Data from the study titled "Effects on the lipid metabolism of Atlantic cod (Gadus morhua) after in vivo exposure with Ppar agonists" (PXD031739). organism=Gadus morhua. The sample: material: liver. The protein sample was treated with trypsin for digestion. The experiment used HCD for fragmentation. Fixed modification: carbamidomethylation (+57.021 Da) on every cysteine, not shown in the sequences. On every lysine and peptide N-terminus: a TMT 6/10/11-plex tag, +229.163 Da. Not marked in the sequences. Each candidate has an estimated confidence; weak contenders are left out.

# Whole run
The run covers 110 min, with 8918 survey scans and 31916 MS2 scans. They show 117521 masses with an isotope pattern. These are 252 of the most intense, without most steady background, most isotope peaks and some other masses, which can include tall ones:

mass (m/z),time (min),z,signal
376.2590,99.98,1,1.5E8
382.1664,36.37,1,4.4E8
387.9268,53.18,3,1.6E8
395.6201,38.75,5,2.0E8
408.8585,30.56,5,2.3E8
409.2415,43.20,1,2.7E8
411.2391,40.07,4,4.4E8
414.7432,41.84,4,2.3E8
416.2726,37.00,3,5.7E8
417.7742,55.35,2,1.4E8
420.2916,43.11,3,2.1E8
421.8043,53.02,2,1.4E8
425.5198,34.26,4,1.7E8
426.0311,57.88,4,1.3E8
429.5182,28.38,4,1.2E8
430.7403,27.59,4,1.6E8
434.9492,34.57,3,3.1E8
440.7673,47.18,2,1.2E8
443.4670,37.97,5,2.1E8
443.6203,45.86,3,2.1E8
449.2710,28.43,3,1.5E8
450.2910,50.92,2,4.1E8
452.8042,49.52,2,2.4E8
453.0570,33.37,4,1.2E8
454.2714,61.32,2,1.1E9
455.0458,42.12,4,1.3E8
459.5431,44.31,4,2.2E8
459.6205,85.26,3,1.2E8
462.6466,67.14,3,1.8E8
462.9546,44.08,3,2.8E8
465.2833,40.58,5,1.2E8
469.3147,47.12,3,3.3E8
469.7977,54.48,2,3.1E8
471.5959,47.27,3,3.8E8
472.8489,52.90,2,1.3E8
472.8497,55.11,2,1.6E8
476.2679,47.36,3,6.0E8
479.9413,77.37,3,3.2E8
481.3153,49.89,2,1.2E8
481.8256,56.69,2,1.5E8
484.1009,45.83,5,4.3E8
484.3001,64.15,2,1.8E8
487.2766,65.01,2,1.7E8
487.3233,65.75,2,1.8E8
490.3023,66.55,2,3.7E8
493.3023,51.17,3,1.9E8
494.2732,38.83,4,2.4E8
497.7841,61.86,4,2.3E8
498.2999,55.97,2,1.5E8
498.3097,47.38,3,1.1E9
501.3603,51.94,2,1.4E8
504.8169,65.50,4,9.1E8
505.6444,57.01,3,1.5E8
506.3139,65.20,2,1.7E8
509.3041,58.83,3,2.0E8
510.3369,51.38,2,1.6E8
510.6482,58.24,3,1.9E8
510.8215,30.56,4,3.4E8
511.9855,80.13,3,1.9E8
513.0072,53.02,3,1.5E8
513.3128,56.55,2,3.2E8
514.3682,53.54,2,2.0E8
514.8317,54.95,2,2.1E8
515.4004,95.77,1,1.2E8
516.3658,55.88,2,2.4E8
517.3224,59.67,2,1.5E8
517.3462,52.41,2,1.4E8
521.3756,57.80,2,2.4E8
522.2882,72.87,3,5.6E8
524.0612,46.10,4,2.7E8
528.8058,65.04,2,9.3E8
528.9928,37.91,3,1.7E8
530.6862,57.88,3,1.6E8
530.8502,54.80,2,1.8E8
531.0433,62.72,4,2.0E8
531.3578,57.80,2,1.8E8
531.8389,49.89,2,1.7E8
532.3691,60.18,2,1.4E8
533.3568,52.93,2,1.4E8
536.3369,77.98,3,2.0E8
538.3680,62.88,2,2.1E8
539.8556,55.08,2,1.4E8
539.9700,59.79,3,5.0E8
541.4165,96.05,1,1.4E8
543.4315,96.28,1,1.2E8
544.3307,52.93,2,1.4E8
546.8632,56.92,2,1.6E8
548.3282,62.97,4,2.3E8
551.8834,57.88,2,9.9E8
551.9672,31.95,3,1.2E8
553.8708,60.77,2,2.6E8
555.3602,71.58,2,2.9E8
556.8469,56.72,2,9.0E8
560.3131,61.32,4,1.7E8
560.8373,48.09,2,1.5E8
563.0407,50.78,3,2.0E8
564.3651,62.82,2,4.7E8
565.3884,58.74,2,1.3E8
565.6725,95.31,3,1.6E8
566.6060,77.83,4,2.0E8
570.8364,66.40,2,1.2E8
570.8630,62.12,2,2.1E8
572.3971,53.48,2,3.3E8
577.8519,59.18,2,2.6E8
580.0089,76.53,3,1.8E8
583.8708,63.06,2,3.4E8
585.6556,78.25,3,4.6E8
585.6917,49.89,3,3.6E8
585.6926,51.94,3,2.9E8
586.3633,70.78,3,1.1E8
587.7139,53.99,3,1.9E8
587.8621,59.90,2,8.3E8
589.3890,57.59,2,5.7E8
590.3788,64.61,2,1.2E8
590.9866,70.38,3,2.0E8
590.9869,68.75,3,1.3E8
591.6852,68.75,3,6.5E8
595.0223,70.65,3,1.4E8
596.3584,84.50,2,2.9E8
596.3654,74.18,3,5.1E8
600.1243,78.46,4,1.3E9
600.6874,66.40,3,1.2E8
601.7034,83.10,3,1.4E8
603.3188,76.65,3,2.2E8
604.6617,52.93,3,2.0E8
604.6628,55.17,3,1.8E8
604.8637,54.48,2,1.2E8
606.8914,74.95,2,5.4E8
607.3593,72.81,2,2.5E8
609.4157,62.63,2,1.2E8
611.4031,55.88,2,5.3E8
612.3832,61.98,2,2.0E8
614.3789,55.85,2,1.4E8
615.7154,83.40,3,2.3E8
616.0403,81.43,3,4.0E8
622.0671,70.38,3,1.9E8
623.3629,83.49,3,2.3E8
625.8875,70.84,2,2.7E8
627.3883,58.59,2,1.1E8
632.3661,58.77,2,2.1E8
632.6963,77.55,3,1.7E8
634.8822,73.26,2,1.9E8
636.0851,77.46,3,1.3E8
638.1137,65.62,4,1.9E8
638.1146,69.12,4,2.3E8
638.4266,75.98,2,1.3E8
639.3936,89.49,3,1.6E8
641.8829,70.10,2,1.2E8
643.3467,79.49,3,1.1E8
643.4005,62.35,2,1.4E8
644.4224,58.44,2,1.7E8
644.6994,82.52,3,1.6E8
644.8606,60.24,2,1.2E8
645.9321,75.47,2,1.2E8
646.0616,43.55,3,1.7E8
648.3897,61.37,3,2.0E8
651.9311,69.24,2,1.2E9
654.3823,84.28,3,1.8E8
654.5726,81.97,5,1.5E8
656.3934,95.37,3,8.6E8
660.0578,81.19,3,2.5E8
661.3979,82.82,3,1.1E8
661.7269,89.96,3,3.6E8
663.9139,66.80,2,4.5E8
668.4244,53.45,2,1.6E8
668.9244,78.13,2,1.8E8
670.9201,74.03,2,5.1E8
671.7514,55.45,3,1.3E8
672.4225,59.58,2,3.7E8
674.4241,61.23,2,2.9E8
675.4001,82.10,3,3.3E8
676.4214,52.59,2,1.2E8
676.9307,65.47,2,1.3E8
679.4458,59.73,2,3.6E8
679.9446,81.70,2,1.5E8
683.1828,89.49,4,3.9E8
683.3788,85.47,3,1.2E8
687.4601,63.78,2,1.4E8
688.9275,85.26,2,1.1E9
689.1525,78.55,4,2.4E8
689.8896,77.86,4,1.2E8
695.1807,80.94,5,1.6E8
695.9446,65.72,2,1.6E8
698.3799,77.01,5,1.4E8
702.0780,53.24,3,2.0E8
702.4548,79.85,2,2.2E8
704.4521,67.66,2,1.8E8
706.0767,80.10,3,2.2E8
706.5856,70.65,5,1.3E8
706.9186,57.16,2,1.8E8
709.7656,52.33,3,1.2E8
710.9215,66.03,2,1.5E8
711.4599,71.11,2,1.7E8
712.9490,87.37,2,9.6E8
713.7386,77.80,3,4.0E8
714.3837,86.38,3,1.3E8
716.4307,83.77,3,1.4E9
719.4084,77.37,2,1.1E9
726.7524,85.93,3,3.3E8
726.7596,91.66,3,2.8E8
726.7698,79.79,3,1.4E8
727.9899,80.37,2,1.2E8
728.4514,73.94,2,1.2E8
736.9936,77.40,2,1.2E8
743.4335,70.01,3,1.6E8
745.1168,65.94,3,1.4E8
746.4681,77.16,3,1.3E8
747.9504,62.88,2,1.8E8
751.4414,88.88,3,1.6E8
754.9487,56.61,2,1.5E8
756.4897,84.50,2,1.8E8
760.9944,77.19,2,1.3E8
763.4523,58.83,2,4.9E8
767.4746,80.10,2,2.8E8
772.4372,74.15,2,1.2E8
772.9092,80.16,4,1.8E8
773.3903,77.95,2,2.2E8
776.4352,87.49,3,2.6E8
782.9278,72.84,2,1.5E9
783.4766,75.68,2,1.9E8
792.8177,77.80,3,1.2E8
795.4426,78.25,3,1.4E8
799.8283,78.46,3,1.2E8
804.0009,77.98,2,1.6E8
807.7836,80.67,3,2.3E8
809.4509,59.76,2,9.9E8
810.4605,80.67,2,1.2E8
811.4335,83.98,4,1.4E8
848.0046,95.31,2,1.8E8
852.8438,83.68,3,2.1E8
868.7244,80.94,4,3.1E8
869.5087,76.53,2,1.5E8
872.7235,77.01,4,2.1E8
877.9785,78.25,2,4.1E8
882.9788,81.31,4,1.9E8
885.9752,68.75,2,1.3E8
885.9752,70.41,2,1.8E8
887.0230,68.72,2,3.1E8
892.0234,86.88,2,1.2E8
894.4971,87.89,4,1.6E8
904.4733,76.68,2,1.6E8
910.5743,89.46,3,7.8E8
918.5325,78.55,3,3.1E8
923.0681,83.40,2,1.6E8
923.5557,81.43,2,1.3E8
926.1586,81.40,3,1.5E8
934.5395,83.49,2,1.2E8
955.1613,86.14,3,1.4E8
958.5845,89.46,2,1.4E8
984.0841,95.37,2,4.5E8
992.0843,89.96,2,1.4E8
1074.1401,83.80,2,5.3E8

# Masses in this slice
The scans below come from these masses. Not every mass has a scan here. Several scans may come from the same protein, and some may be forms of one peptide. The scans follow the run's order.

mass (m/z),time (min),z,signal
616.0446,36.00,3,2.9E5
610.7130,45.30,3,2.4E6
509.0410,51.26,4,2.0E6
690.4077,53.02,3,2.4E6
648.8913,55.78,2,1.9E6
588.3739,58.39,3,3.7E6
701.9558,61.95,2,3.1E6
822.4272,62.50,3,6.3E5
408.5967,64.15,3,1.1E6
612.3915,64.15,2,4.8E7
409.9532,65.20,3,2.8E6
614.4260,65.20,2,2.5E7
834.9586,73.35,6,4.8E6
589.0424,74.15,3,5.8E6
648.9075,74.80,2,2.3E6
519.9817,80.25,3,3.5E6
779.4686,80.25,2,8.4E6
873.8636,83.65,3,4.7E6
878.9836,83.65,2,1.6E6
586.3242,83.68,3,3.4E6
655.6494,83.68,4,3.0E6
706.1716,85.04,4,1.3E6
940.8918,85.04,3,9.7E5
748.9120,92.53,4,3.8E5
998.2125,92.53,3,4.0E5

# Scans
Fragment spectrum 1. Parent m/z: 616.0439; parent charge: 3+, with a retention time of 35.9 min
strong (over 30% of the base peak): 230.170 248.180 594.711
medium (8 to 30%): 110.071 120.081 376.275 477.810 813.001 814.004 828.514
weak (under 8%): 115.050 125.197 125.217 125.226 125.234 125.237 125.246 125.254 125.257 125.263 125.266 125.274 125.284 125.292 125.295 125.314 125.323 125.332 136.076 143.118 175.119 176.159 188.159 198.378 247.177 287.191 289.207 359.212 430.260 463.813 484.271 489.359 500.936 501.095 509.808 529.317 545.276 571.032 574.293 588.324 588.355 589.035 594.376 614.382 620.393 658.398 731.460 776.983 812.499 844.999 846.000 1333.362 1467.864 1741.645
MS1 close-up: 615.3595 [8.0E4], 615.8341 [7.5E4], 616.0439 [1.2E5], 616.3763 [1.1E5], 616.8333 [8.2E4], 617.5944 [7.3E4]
Peptide matches: {"GM[Oxidation]NLKPGNALK": "90%"}
Ions assigned: cleaved tag at 230.170; b1 at 287.191; y1 at 376.275; b3-64 at 484.271; y2 at 489.359; b5^2 at 509.808; precursor-64^3 at 594.711; y5 at 731.460; y6 at 828.514

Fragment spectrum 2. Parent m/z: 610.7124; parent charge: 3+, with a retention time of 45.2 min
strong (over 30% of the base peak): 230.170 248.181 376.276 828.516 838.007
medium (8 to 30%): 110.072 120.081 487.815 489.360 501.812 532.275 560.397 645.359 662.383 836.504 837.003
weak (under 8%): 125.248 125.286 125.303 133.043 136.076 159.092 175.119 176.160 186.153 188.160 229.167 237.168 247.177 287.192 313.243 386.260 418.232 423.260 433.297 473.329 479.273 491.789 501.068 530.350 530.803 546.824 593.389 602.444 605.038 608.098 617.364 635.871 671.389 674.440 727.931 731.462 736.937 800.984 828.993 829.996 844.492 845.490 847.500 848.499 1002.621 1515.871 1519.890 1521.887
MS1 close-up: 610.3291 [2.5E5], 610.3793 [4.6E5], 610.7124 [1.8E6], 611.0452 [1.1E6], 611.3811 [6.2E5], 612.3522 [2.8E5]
Relative to scan 1, this peptide measures about 15.99 Da lighter. The peaks in common include that scan's b1, y1, y2, y5 and y6. Moved by the same mass, divided by the ion's charge: that scan's b5^2 to 501.812.
Peptide matches: {"GMNLKPGNALK": "99%"}
Ions assigned: cleaved tag at 230.170; b1 at 287.192; y1 at 376.276; b2 at 418.232; y2 at 489.360; b5^2 at 501.812; b3 at 532.275; y3 at 560.397; y7^2 at 593.389; precursor-17^3 at 605.038; a4 at 617.364; b8^2 at 635.871; b4 at 645.359; b9-18^2 at 662.383; b9^2 at 671.389; y4 at 674.440; b10^2 at 727.931; y5 at 731.462; y6 at 828.516; b5 at 1002.621

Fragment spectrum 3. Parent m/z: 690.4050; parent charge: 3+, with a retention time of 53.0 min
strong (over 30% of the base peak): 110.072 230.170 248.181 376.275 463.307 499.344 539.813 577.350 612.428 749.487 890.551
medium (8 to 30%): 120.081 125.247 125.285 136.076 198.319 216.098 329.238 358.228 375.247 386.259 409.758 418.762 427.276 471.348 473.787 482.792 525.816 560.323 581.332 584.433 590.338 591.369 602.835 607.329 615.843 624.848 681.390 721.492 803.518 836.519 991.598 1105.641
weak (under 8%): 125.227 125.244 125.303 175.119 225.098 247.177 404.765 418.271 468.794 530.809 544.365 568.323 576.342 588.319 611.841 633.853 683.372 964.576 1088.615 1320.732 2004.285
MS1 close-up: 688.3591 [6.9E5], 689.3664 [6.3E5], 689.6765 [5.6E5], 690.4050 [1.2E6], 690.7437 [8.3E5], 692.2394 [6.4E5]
Peptide matches: {"VGLLHSQNTSLLNSK": "90%"}
Ions assigned: imm. H at 110.072; internal SQ at 216.098; internal HS at 225.098; cleaved tag at 230.170; b1 at 329.238; b5^2 at 375.247; y1 at 376.275; b2 at 386.259; b6-18^2 at 409.758; b6^2 at 418.762; y2 at 463.307; a3 at 471.348; b7-18^2 at 473.787; b7^2 at 482.792; b3 at 499.344; b8-18^2 at 530.809; b8^2 at 539.813; y3-17 at 560.323; y3 at 577.350; b9-18^2 at 581.332; a4 at 584.433; b9^2 at 590.338; b4 at 612.428; b10-18^2 at 624.848; b10^2 at 633.853; b11-18^2 at 681.390; a5 at 721.492; b5 at 749.487; y5 at 803.518; b6 at 836.519; y6 at 890.551; b7 at 964.576; y7 at 991.598; y8-17 at 1088.615; y8 at 1105.641; y10 at 1320.732

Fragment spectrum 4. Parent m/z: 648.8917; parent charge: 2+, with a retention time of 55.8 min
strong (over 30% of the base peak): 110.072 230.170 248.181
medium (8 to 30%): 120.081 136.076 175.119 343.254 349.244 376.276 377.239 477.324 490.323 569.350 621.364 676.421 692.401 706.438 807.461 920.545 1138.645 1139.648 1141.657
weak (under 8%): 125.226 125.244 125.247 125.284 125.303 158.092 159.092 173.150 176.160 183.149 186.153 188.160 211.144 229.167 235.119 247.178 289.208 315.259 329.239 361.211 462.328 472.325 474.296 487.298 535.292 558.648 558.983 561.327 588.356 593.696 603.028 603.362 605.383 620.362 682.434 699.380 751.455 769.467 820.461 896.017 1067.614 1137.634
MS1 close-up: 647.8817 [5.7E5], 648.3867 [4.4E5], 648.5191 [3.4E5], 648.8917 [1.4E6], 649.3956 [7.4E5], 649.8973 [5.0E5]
Peptide matches: {"FLMAQTK": "99%"}
Ions assigned: imm. F at 120.081; cleaved tag at 230.170; a1 at 349.244; y1 at 376.276; b1 at 377.239; a2 at 462.328; y2 at 477.324; b2 at 490.323; y3-17 at 588.356; y3 at 605.383; b3 at 621.364; y4 at 676.421; b4 at 692.401; y5 at 807.461; b5 at 820.461; y6 at 920.545

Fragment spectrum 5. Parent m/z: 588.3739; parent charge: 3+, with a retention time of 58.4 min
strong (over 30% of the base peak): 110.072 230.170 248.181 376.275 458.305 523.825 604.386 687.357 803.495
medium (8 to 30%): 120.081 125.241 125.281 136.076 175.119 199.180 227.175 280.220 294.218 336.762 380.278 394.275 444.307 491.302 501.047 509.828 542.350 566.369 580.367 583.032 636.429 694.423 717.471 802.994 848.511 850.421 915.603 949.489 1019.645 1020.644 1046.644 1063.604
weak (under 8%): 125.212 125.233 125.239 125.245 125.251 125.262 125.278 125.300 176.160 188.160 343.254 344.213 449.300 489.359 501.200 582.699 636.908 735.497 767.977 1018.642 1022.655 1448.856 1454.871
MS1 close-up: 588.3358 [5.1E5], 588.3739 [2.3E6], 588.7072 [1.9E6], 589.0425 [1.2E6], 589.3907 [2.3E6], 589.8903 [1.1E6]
Peptide matches: {"KLSQMILDK": "99%"}
Ions assigned: cleaved tag at 230.170; b1^2 at 294.218; y1 at 376.275; b3^2 at 394.275; b4-18^2 at 449.300; b4^2 at 458.305; y2 at 491.302; b5^2 at 523.825; b6^2 at 580.367; precursor-17^3 at 582.699; precursor-17^3 iso1 at 583.032; y3 at 604.386; b7^2 at 636.908; b8^2 at 694.423; y4 at 717.471; y5 at 848.511; b4 at 915.603; a5 at 1018.642; b5 at 1046.644; y7 at 1063.604

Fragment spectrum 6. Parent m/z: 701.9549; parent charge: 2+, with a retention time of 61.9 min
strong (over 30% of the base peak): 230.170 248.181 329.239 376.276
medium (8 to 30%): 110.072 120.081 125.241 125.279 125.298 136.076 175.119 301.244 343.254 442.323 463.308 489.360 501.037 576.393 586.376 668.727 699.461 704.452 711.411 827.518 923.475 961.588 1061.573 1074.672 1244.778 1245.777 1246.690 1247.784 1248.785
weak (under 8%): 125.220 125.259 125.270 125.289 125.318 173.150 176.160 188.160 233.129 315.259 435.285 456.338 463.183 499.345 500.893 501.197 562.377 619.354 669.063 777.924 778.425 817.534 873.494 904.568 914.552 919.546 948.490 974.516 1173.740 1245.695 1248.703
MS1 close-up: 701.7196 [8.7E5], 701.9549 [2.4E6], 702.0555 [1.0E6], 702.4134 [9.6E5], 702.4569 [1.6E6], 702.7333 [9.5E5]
Peptide matches: {"VIGSIQSLK": "99%"}
Ions assigned: cleaved tag at 230.170; a1 at 301.244; b1 at 329.239; y1 at 376.276; b2 at 442.323; y2 at 489.360; b3 at 499.345; y3 at 576.393; b4 at 586.376; b5 at 699.461; y4 at 704.452; y5 at 817.534; b6 at 827.518; y6 at 904.568; b7 at 914.552; y7 at 961.588; y8 at 1074.672

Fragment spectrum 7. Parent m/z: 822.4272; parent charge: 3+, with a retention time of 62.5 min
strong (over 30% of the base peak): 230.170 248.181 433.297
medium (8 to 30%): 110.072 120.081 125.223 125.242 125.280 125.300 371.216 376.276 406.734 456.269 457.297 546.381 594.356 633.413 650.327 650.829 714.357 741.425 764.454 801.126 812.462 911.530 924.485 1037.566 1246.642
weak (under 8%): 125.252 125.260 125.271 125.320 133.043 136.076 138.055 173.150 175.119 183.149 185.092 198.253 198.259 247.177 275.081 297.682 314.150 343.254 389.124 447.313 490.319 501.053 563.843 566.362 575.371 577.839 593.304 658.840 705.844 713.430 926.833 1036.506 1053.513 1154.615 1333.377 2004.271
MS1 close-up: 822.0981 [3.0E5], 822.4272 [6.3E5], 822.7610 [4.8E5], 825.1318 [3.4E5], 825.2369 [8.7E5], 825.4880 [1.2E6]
Peptide matches: {"INHFAVCNNQLCMSLGK selected as M+1": "99%"}
Ions assigned: imm. H at 110.072; imm. F at 120.081; imm. C(cam) at 133.043; cleaved tag at 230.170; internal CN at 275.081; b3^2 at 297.682; b1 at 343.254; b4^2 at 371.216; y1 at 376.276; internal CNN at 389.124; b5^2 at 406.734; y2 at 433.297; b6^2 at 456.269; b2 at 457.297; y3 at 546.381; a3 at 566.362; b8^2 at 593.304; b3 at 594.356; y4 at 633.413; b9^2 at 650.327; b9^2 iso1 at 650.829; b10-17^2 at 705.844; a4 at 713.430; b10^2 at 714.357; b4 at 741.425; y5 at 764.454; b5 at 812.462; b6 at 911.530; y6 at 924.485; y7 at 1037.566

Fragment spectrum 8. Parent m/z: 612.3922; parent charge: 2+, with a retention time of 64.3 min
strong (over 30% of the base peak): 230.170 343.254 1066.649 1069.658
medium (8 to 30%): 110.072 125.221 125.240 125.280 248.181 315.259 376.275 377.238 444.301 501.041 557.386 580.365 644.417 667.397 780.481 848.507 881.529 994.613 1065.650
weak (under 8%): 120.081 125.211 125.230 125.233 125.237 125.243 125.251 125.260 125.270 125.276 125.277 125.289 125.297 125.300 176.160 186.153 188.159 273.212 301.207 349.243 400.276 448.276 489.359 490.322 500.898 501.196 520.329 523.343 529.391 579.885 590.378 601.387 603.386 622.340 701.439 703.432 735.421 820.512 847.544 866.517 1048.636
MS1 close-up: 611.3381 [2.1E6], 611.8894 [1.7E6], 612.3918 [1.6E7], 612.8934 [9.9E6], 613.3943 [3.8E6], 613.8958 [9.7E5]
Peptide matches: {"LTLSGFK": "99%"}
Ions assigned: imm. F at 120.081; cleaved tag at 230.170; a1 at 315.259; b1 at 343.254; y1 at 376.275; b2 at 444.301; y2 at 523.343; a3 at 529.391; b3 at 557.386; y3 at 580.365; precursor-18^2 at 603.386; b4 at 644.417; y4 at 667.397; b5 at 701.439; y5 at 780.481; a6 at 820.512; b6 at 848.507; y6 at 881.529

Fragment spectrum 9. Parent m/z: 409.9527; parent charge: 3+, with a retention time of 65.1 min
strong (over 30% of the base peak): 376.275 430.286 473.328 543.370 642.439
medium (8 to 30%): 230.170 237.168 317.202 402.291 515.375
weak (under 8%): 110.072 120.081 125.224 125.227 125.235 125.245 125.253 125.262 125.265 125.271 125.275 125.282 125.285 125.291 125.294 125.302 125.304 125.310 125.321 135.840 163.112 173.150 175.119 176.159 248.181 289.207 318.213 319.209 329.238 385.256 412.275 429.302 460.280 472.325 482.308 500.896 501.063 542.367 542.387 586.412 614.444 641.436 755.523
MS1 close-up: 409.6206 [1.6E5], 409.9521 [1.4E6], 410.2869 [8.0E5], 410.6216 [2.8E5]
Peptide matches: {"SLLVIPK": "95%"}
Ions assigned: cleaved tag at 230.170; y2^2 at 237.168; a1 at 289.207; b1 at 317.202; y1 at 376.275; a2 at 402.291; b2-18 at 412.275; b2 at 430.286; y2 at 473.328; a3 at 515.375; b3 at 543.370; y3 at 586.412; a4 at 614.444; b4 at 642.439; b5 at 755.523

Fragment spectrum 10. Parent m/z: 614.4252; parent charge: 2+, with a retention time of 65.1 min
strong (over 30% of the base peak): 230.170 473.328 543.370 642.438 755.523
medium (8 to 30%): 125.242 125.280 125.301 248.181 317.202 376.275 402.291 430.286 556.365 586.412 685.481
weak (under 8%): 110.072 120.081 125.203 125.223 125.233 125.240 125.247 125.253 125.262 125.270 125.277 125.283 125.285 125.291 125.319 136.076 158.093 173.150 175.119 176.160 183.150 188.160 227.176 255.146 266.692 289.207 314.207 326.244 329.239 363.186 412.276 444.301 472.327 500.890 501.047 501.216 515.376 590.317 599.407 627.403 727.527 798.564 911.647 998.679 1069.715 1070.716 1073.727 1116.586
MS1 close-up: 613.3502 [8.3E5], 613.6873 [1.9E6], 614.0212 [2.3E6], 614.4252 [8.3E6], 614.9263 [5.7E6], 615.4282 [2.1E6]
The same neutral mass as scan 9, at another charge and at about the same time. The peaks in common include scan 9's b1, b2, b3, b4, b5, y1, y2 and y3.
Peptide matches: {"SLLVIPK": "99%"}
Ions assigned: internal LL at 227.176; cleaved tag at 230.170; a1 at 289.207; b1 at 317.202; internal LLV at 326.244; y1 at 376.275; a2 at 402.291; b2-18 at 412.276; b2 at 430.286; y2 at 473.328; a3 at 515.376; b3 at 543.370; y3 at 586.412; b4 at 642.438; y4 at 685.481; a5 at 727.527; b5 at 755.523; y5 at 798.564; y6 at 911.647

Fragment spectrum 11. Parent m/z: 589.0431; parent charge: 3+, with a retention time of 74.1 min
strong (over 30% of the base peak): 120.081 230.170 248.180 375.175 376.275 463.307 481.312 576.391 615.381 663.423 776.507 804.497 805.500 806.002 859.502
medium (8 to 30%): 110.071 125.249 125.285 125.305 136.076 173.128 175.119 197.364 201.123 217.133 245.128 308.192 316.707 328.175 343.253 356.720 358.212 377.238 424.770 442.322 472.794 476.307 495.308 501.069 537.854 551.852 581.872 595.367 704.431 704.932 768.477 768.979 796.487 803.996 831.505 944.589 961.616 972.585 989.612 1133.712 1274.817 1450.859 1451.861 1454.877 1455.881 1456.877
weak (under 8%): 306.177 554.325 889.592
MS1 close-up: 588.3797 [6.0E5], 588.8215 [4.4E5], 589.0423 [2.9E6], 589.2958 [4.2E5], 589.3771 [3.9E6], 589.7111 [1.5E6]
Peptide matches: {"FVRPFLISISK": "99%"}
Ions assigned: imm. F at 120.081; cleaved tag at 230.170; b3-17^2 at 308.192; b3^2 at 316.707; b4-17^2 at 356.720; internal PFL at 358.212; y1 at 376.275; b1 at 377.238; y2 at 463.307; b2 at 476.307; b6^2 at 495.308; b7^2 at 551.852; y3 at 576.391; b8^2 at 595.367; b3-17 at 615.381; y4 at 663.423; y5 at 776.507; b5-17 at 859.502; y6 at 889.592; a6 at 961.616; b6-17 at 972.585; b6 at 989.612; y8 at 1133.712

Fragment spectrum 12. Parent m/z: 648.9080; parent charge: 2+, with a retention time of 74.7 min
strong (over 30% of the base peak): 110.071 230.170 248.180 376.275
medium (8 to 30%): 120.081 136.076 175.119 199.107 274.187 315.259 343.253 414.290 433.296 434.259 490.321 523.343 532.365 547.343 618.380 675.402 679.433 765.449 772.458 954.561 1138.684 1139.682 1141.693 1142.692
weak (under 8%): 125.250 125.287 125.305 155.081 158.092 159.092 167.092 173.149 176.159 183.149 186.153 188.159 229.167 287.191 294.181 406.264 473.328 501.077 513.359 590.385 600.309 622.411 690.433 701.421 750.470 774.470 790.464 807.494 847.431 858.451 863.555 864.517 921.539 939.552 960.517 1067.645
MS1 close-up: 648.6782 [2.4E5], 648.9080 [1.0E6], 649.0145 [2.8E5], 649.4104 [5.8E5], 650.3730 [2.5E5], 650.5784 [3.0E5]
Peptide matches: {"LFQFVGK": "99%"}
Ions assigned: imm. F at 120.081; cleaved tag at 230.170; a1 at 315.259; b1 at 343.253; y1 at 376.275; y2 at 433.296; b2 at 490.321; y3 at 532.365; a3 at 590.385; b3 at 618.380; y4 at 679.433; b4 at 765.449; y5-17 at 790.464; y5 at 807.494; b5 at 864.517; b6 at 921.539; y6 at 954.561

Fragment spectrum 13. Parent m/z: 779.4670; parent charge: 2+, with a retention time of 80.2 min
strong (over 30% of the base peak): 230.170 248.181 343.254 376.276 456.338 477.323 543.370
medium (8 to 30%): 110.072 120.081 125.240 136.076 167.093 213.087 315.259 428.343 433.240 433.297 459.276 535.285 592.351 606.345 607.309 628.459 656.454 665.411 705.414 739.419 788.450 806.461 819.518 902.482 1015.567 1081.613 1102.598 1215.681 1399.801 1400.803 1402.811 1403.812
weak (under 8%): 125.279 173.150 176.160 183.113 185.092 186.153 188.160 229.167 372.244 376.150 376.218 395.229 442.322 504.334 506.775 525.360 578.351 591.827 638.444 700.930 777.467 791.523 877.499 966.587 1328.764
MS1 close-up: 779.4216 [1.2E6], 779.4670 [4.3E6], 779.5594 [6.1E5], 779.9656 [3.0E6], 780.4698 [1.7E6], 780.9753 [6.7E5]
Peptide matches: {"LISLYFDTK": "99%"}
Ions assigned: imm. F at 120.081; imm. Y at 136.076; cleaved tag at 230.170; a1 at 315.259; b1 at 343.254; y1 at 376.276; a2 at 428.343; b2 at 456.338; y2 at 477.323; b3-18 at 525.360; b3 at 543.370; y3 at 592.351; a4 at 628.459; b4-18 at 638.444; b4 at 656.454; y4 at 739.419; a5 at 791.523; b5 at 819.518; y5 at 902.482; b6 at 966.587; y6 at 1015.567; b7 at 1081.613; y7 at 1102.598; y8 at 1215.681

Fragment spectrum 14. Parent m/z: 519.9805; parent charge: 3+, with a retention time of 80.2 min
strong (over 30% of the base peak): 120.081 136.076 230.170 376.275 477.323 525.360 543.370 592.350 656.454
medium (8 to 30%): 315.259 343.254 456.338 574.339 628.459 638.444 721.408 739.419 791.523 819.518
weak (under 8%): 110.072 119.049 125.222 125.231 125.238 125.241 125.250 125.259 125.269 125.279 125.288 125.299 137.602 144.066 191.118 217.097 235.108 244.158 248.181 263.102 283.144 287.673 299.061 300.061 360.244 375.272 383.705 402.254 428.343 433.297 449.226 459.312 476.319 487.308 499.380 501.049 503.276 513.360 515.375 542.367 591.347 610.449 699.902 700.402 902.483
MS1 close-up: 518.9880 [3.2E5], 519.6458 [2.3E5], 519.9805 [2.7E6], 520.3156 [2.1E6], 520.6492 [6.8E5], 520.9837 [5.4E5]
Same neutral mass as scan 13, at another charge and at about the same time. Shared peaks include that scan's b3, b4, b5, y1, y2, y3, y4 and y5.
Peptide matches: {"LISLYFDTK": "99%"}
Ions assigned: imm. F at 120.081; imm. Y at 136.076; cleaved tag at 230.170; internal FD-28 at 235.108; internal FD at 263.102; y3-18^2 at 287.673; a1 at 315.259; b1 at 343.254; y1 at 376.275; a2 at 428.343; b2 at 456.338; y2-18 at 459.312; y2 at 477.323; a3 at 515.375; b3-18 at 525.360; b3 at 543.370; y3-18 at 574.339; y3 at 592.350; a4 at 628.459; b4-18 at 638.444; b4 at 656.454; y4-18 at 721.408; y4 at 739.419; a5 at 791.523; b5 at 819.518; y5 at 902.483

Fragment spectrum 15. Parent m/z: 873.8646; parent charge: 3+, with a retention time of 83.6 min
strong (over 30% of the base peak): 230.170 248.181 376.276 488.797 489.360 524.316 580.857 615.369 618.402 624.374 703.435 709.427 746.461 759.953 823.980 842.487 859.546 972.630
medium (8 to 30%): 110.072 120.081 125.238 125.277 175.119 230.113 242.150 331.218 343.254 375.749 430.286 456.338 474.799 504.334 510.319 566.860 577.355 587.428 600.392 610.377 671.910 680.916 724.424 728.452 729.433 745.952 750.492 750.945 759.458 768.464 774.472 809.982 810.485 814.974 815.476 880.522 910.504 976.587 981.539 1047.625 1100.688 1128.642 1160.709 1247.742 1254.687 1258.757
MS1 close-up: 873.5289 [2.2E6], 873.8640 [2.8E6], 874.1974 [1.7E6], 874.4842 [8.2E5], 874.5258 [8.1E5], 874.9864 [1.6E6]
Peptide matches: {"KYPEALSLGTQLLQELK selected as M+1": "99%"}
Ions assigned: internal TQ at 230.113; cleaved tag at 230.170; internal QL at 242.150; b2^2 at 375.749; y1 at 376.276; b4^2 at 488.797; y2 at 489.360; b5^2 at 524.316; b6^2 at 580.857; b1 at 587.428; y3-18 at 600.392; b7-18^2 at 615.369; y3 at 618.402; b7^2 at 624.374; b8-18^2 at 671.910; b8^2 at 680.916; b9^2 at 709.427; y4-18 at 728.452; y4-17 at 729.433; y4 at 746.461; b2 at 750.492; b10-18^2 at 750.945; b10^2 at 759.953; b11-18^2 at 814.974; b11-18^2 iso1 at 815.476; b11^2 at 823.980; y5 at 859.546; b12^2 at 880.522; y6 at 972.630; b4 at 976.587; b5 at 1047.625; y7 at 1100.688; b6 at 1160.709; b7 at 1247.742; y9 at 1258.757

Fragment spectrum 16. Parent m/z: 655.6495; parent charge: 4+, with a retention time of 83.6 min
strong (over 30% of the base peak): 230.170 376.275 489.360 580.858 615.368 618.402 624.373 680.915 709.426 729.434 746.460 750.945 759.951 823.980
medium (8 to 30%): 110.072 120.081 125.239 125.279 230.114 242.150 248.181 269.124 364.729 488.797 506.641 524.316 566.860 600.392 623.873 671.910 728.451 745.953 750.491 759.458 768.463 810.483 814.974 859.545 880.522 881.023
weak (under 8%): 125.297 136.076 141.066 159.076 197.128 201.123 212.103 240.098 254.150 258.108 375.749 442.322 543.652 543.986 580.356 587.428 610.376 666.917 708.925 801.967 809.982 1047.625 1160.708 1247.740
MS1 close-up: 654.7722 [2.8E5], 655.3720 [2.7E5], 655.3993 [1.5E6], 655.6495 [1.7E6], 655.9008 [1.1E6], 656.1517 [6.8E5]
Peptide matches: {"KYPEALSLGTQLLQELK selected as M+1": "99%"}
Ions assigned: imm. Y at 136.076; internal GT-18 at 141.066; internal GT at 159.076; internal LS at 201.123; internal TQ-18 at 212.103; internal TQ at 230.114; cleaved tag at 230.170; internal QE-18 at 240.098; internal QL at 242.150; internal QE at 258.108; y4-18^2 at 364.729; b2^2 at 375.749; y1 at 376.275; b4^2 at 488.797; y2 at 489.360; b5^2 at 524.316; b6^2 at 580.858; b1 at 587.428; y3-18 at 600.392; b7-18^2 at 615.368; y3 at 618.402; b7^2 at 624.373; b8-18^2 at 671.910; b8^2 at 680.915; b9^2 at 709.426; y4-18 at 728.451; y4-17 at 729.434; y4 at 746.460; b2 at 750.491; b10-18^2 at 750.945; b10^2 at 759.951; b11-18^2 at 814.974; b11^2 at 823.980; y5 at 859.545; b12^2 at 880.522; b12^2 iso1 at 881.023; b5 at 1047.625; b6 at 1160.708; b7 at 1247.740

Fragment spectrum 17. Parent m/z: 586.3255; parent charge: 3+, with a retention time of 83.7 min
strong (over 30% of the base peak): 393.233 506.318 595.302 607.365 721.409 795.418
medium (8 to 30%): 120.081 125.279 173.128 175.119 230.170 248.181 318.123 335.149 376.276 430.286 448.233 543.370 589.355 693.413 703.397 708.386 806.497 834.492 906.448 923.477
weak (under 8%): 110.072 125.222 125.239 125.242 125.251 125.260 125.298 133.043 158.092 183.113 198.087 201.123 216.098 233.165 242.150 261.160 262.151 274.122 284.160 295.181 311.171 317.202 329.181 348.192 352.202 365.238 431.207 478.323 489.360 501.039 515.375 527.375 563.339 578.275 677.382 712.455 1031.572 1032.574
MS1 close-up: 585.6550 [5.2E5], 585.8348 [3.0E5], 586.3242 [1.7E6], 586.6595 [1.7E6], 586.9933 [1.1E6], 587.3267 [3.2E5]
Peptide matches: {"YLTNLQSLFLCR": "99%"}
Ions assigned: imm. F at 120.081; imm. C(cam) at 133.043; y1-17 at 158.092; internal SL-28 at 173.128; y1 at 175.119; internal SL-18 at 183.113; internal TN-18 at 198.087; internal SL at 201.123; internal TN at 216.098; cleaved tag at 230.170; internal LF-28 at 233.165; internal LQ at 242.150; internal LF at 261.160; internal LC at 274.122; internal LTN-18 at 311.171; y2-17 at 318.123; internal LTN at 329.181; y2 at 335.149; internal SLF at 348.192; a1 at 365.238; b1 at 393.233; y3-17 at 431.207; y3 at 448.233; a2 at 478.323; b2 at 506.318; y4-17 at 578.275; b3-18 at 589.355; y4 at 595.302; b3 at 607.365; a4 at 693.413; b4-18 at 703.397; y5 at 708.386; b4 at 721.409; y6 at 795.418; a5 at 806.497; b5 at 834.492; y7-17 at 906.448; y7 at 923.477; b7-18 at 1031.572; b7-18 iso1 at 1032.574

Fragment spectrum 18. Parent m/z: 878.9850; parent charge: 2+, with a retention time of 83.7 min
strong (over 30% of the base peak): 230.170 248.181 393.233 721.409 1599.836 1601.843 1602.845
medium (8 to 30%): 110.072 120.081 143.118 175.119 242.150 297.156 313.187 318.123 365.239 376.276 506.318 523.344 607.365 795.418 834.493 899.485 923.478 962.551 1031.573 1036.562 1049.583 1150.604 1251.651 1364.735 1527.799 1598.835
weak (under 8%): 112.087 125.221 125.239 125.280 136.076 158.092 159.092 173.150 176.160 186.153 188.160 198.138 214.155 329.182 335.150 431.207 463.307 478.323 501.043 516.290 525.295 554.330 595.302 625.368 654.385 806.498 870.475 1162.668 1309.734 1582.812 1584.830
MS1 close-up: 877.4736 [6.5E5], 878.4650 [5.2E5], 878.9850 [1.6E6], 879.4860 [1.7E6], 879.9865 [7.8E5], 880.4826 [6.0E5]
Same neutral mass as scan 17, in a different charge state and at about the same time. Recurring here: scan 17's b3, b4, b5, y1, y2, y4, y6 and y7.
Peptide matches: {"YLTNLQSLFLCR": "99%"}
Ions assigned: imm. R-17 at 112.087; imm. F at 120.081; imm. Y at 136.076; y1-17 at 158.092; y1 at 175.119; internal LQ-28 at 214.155; cleaved tag at 230.170; internal LQ at 242.150; y2-17 at 318.123; internal LTN at 329.182; y2 at 335.150; a1 at 365.239; b1 at 393.233; y3-17 at 431.207; a2 at 478.323; b2 at 506.318; y4 at 595.302; b3 at 607.365; b4 at 721.409; y6 at 795.418; a5 at 806.498; b5 at 834.493; precursor-17^2 at 870.475; y7 at 923.478; b6 at 962.551; b7-18 at 1031.573; y8 at 1036.562; b7 at 1049.583; y9 at 1150.604; b8 at 1162.668; y10 at 1251.651; b9 at 1309.734; y11 at 1364.735

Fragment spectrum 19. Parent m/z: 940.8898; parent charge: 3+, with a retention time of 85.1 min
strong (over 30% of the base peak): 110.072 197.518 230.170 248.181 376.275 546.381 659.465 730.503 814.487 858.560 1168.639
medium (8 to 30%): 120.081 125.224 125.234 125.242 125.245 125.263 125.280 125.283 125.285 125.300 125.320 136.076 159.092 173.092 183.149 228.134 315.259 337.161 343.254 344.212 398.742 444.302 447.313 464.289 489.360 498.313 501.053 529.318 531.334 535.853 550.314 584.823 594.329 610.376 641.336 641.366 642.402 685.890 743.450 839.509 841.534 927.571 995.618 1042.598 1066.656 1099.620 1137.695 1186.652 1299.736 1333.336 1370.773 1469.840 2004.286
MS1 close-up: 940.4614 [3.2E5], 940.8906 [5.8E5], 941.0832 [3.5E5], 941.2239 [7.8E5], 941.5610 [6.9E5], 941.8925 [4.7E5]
Peptide matches: {"LGEITALDGSIAVTLAAHQAIGLK": "99%"}
Ions assigned: imm. H at 110.072; internal TA at 173.092; cleaved tag at 230.170; a1 at 315.259; internal AHQ at 337.161; b1 at 343.254; y1 at 376.275; y2 at 489.360; y7^2 at 498.313; b3 at 529.318; y3 at 546.381; b4 at 642.402; y4 at 659.465; y5 at 730.503; b5 at 743.450; b6 at 814.487; y6-17 at 841.534; y6 at 858.560; b7 at 927.571; y7 at 995.618; b8 at 1042.598; y8 at 1066.656; b9 at 1099.620; y9 at 1137.695; b10-18 at 1168.639; b10 at 1186.652; b11 at 1299.736; b12 at 1370.773; b13 at 1469.840

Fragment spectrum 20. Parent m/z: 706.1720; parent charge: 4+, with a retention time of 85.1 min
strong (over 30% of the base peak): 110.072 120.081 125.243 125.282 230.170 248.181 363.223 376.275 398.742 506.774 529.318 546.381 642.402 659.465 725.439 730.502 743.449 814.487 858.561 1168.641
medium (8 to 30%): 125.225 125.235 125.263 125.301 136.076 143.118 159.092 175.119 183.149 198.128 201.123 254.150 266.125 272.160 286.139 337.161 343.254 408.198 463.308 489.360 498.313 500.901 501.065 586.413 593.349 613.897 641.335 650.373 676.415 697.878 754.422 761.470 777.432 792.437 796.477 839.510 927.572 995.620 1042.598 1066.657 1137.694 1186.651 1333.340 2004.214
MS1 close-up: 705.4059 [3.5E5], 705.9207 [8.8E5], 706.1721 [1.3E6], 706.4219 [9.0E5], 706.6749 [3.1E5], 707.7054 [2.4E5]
Peptide matches: {"LGEITALDGSIAVTLAAHQAIGLK selected as M+1": "99%"}
Ions assigned: imm. H at 110.072; internal SI at 201.123; cleaved tag at 230.170; internal SIA-18 at 254.150; internal HQ at 266.125; internal SIA at 272.160; internal LDG at 286.139; internal AHQ at 337.161; b1 at 343.254; y1 at 376.275; internal AAHQ at 408.198; y2 at 489.360; y7^2 at 498.313; b3 at 529.318; y3 at 546.381; b4 at 642.402; y4 at 659.465; y11^2 at 676.415; b5-18 at 725.439; y5 at 730.502; b5 at 743.449; y13^2 at 761.470; b6-18 at 796.477; b6 at 814.487; y6 at 858.561; b7 at 927.572; y7 at 995.620; b8 at 1042.598; y8 at 1066.657; y9 at 1137.694; b10-18 at 1168.641; b10 at 1186.651

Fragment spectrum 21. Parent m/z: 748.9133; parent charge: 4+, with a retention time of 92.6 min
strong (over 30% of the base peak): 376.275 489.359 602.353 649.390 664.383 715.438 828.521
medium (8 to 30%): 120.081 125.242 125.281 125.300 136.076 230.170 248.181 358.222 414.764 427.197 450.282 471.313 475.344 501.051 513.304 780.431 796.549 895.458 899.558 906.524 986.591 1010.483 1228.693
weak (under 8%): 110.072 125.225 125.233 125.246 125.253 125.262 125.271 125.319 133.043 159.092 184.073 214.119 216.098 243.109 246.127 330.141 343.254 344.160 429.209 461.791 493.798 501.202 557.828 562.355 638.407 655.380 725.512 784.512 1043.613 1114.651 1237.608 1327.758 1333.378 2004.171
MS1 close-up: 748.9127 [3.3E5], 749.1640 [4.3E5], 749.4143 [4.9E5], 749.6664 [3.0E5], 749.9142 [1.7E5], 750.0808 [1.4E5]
Peptide matches: {"IQMILASGANVILTTGGIDDMCLK": "99%"}
Ions assigned: imm. C(cam) at 133.043; internal NV at 214.119; internal ASG at 216.098; cleaved tag at 230.170; internal GAN at 243.109; internal SGAN at 330.141; b1 at 343.254; y1 at 376.275; b2 at 471.313; y2 at 489.359; b3 at 602.353; y3 at 649.390; b4 at 715.438; y4 at 780.431; b5 at 828.521; y5 at 895.458; b6 at 899.558; b7 at 986.591; y6 at 1010.483; b8 at 1043.613; b9 at 1114.651; b10 at 1228.693; y9 at 1237.608; b11 at 1327.758

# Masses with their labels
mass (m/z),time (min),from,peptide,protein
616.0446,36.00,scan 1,GM[Oxidation]NLKPGNALK,Leucine rich repeat containing 47 (A0A8C4ZMW9)
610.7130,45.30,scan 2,GMNLKPGNALK,Leucine rich repeat containing 47 (A0A8C4ZMW9)
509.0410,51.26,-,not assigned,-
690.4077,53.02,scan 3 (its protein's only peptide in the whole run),VGLLHSQNTSLLNSK,"Myosin heavy chain, fast skeletal muscle-like (A0A8C4ZAB3) (rests on one peptide)"
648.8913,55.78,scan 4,FLMAQTK,Leucine rich repeat containing 47 (A0A8C4ZMW9)
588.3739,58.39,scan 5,KLSQMILDK,26S proteasome non-ATPase regulatory subunit 11B (A0A8C5CW46)
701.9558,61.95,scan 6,VIGSIQSLK,Leucine rich repeat containing 47 (A0A8C4ZMW9)
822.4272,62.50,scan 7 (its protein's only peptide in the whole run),INHFAVCNNQLCMSLGK selected as M+1,vps18 (rests on one peptide)
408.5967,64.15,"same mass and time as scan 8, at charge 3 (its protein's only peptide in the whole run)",LTLSGFK,Fibrinogen C-terminal domain-containing protein (A0A8C5CSI4) (rests on one peptide)
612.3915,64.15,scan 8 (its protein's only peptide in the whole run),LTLSGFK,Fibrinogen C-terminal domain-containing protein (A0A8C5CSI4) (rests on one peptide)
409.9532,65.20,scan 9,SLLVIPK,TCP1
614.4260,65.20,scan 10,SLLVIPK,TCP1
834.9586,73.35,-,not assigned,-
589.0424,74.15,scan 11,FVRPFLISISK,26S proteasome non-ATPase regulatory subunit 11B (A0A8C5CW46)
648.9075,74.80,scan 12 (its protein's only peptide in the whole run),LFQFVGK,vps18 (rests on one peptide)
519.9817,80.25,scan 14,LISLYFDTK,26S proteasome non-ATPase regulatory subunit 11B (A0A8C5CW46)
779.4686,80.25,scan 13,LISLYFDTK,26S proteasome non-ATPase regulatory subunit 11B (A0A8C5CW46)
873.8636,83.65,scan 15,KYPEALSLGTQLLQELK selected as M+1,26S proteasome non-ATPase regulatory subunit 11B (A0A8C5CW46)
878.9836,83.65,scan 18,YLTNLQSLFLCR,Leucine rich repeat containing 47 (A0A8C4ZMW9)
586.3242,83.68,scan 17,YLTNLQSLFLCR,Leucine rich repeat containing 47 (A0A8C4ZMW9)
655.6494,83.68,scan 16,KYPEALSLGTQLLQELK selected as M+1,26S proteasome non-ATPase regulatory subunit 11B (A0A8C5CW46)
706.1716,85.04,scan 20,LGEITALDGSIAVTLAAHQAIGLK selected as M+1,ACAD9
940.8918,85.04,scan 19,LGEITALDGSIAVTLAAHQAIGLK,ACAD9
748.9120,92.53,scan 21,IQMILASGANVILTTGGIDDMCLK,TCP1
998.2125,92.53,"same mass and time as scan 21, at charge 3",IQMILASGANVILTTGGIDDMCLK,TCP1

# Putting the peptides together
- Scans 1, 2, 4, 6, 17 and 18: 4 peptides of Leucine rich repeat containing 47 (A0A8C4ZMW9). These scans cover residues 116-127, 136-144, 378-388 and 390-396 of its 617 residues.
- Scans 5, 11, 13, 14, 15 and 16: 4 peptides of 26S proteasome non-ATPase regulatory subunit 11B (LOC115538937, A0A8C5CW46). These scans cover residues 117-127, 178-203 and 409-417 of its 467 residues.
- Scans 7 and 12: 2 peptides of Vacuolar protein sorting-associated protein 18 homolog (vps18, A0A8C4Z7G0). These scans cover residues 61-77 and 232-238 of its 985 residues.
- Scans 9, 10 and 21: 2 peptides of T-complex protein 1 subunit alpha (TCP1, A0A8C4YVY4). These scans cover residues 309-332 and 478-484 of its 589 residues.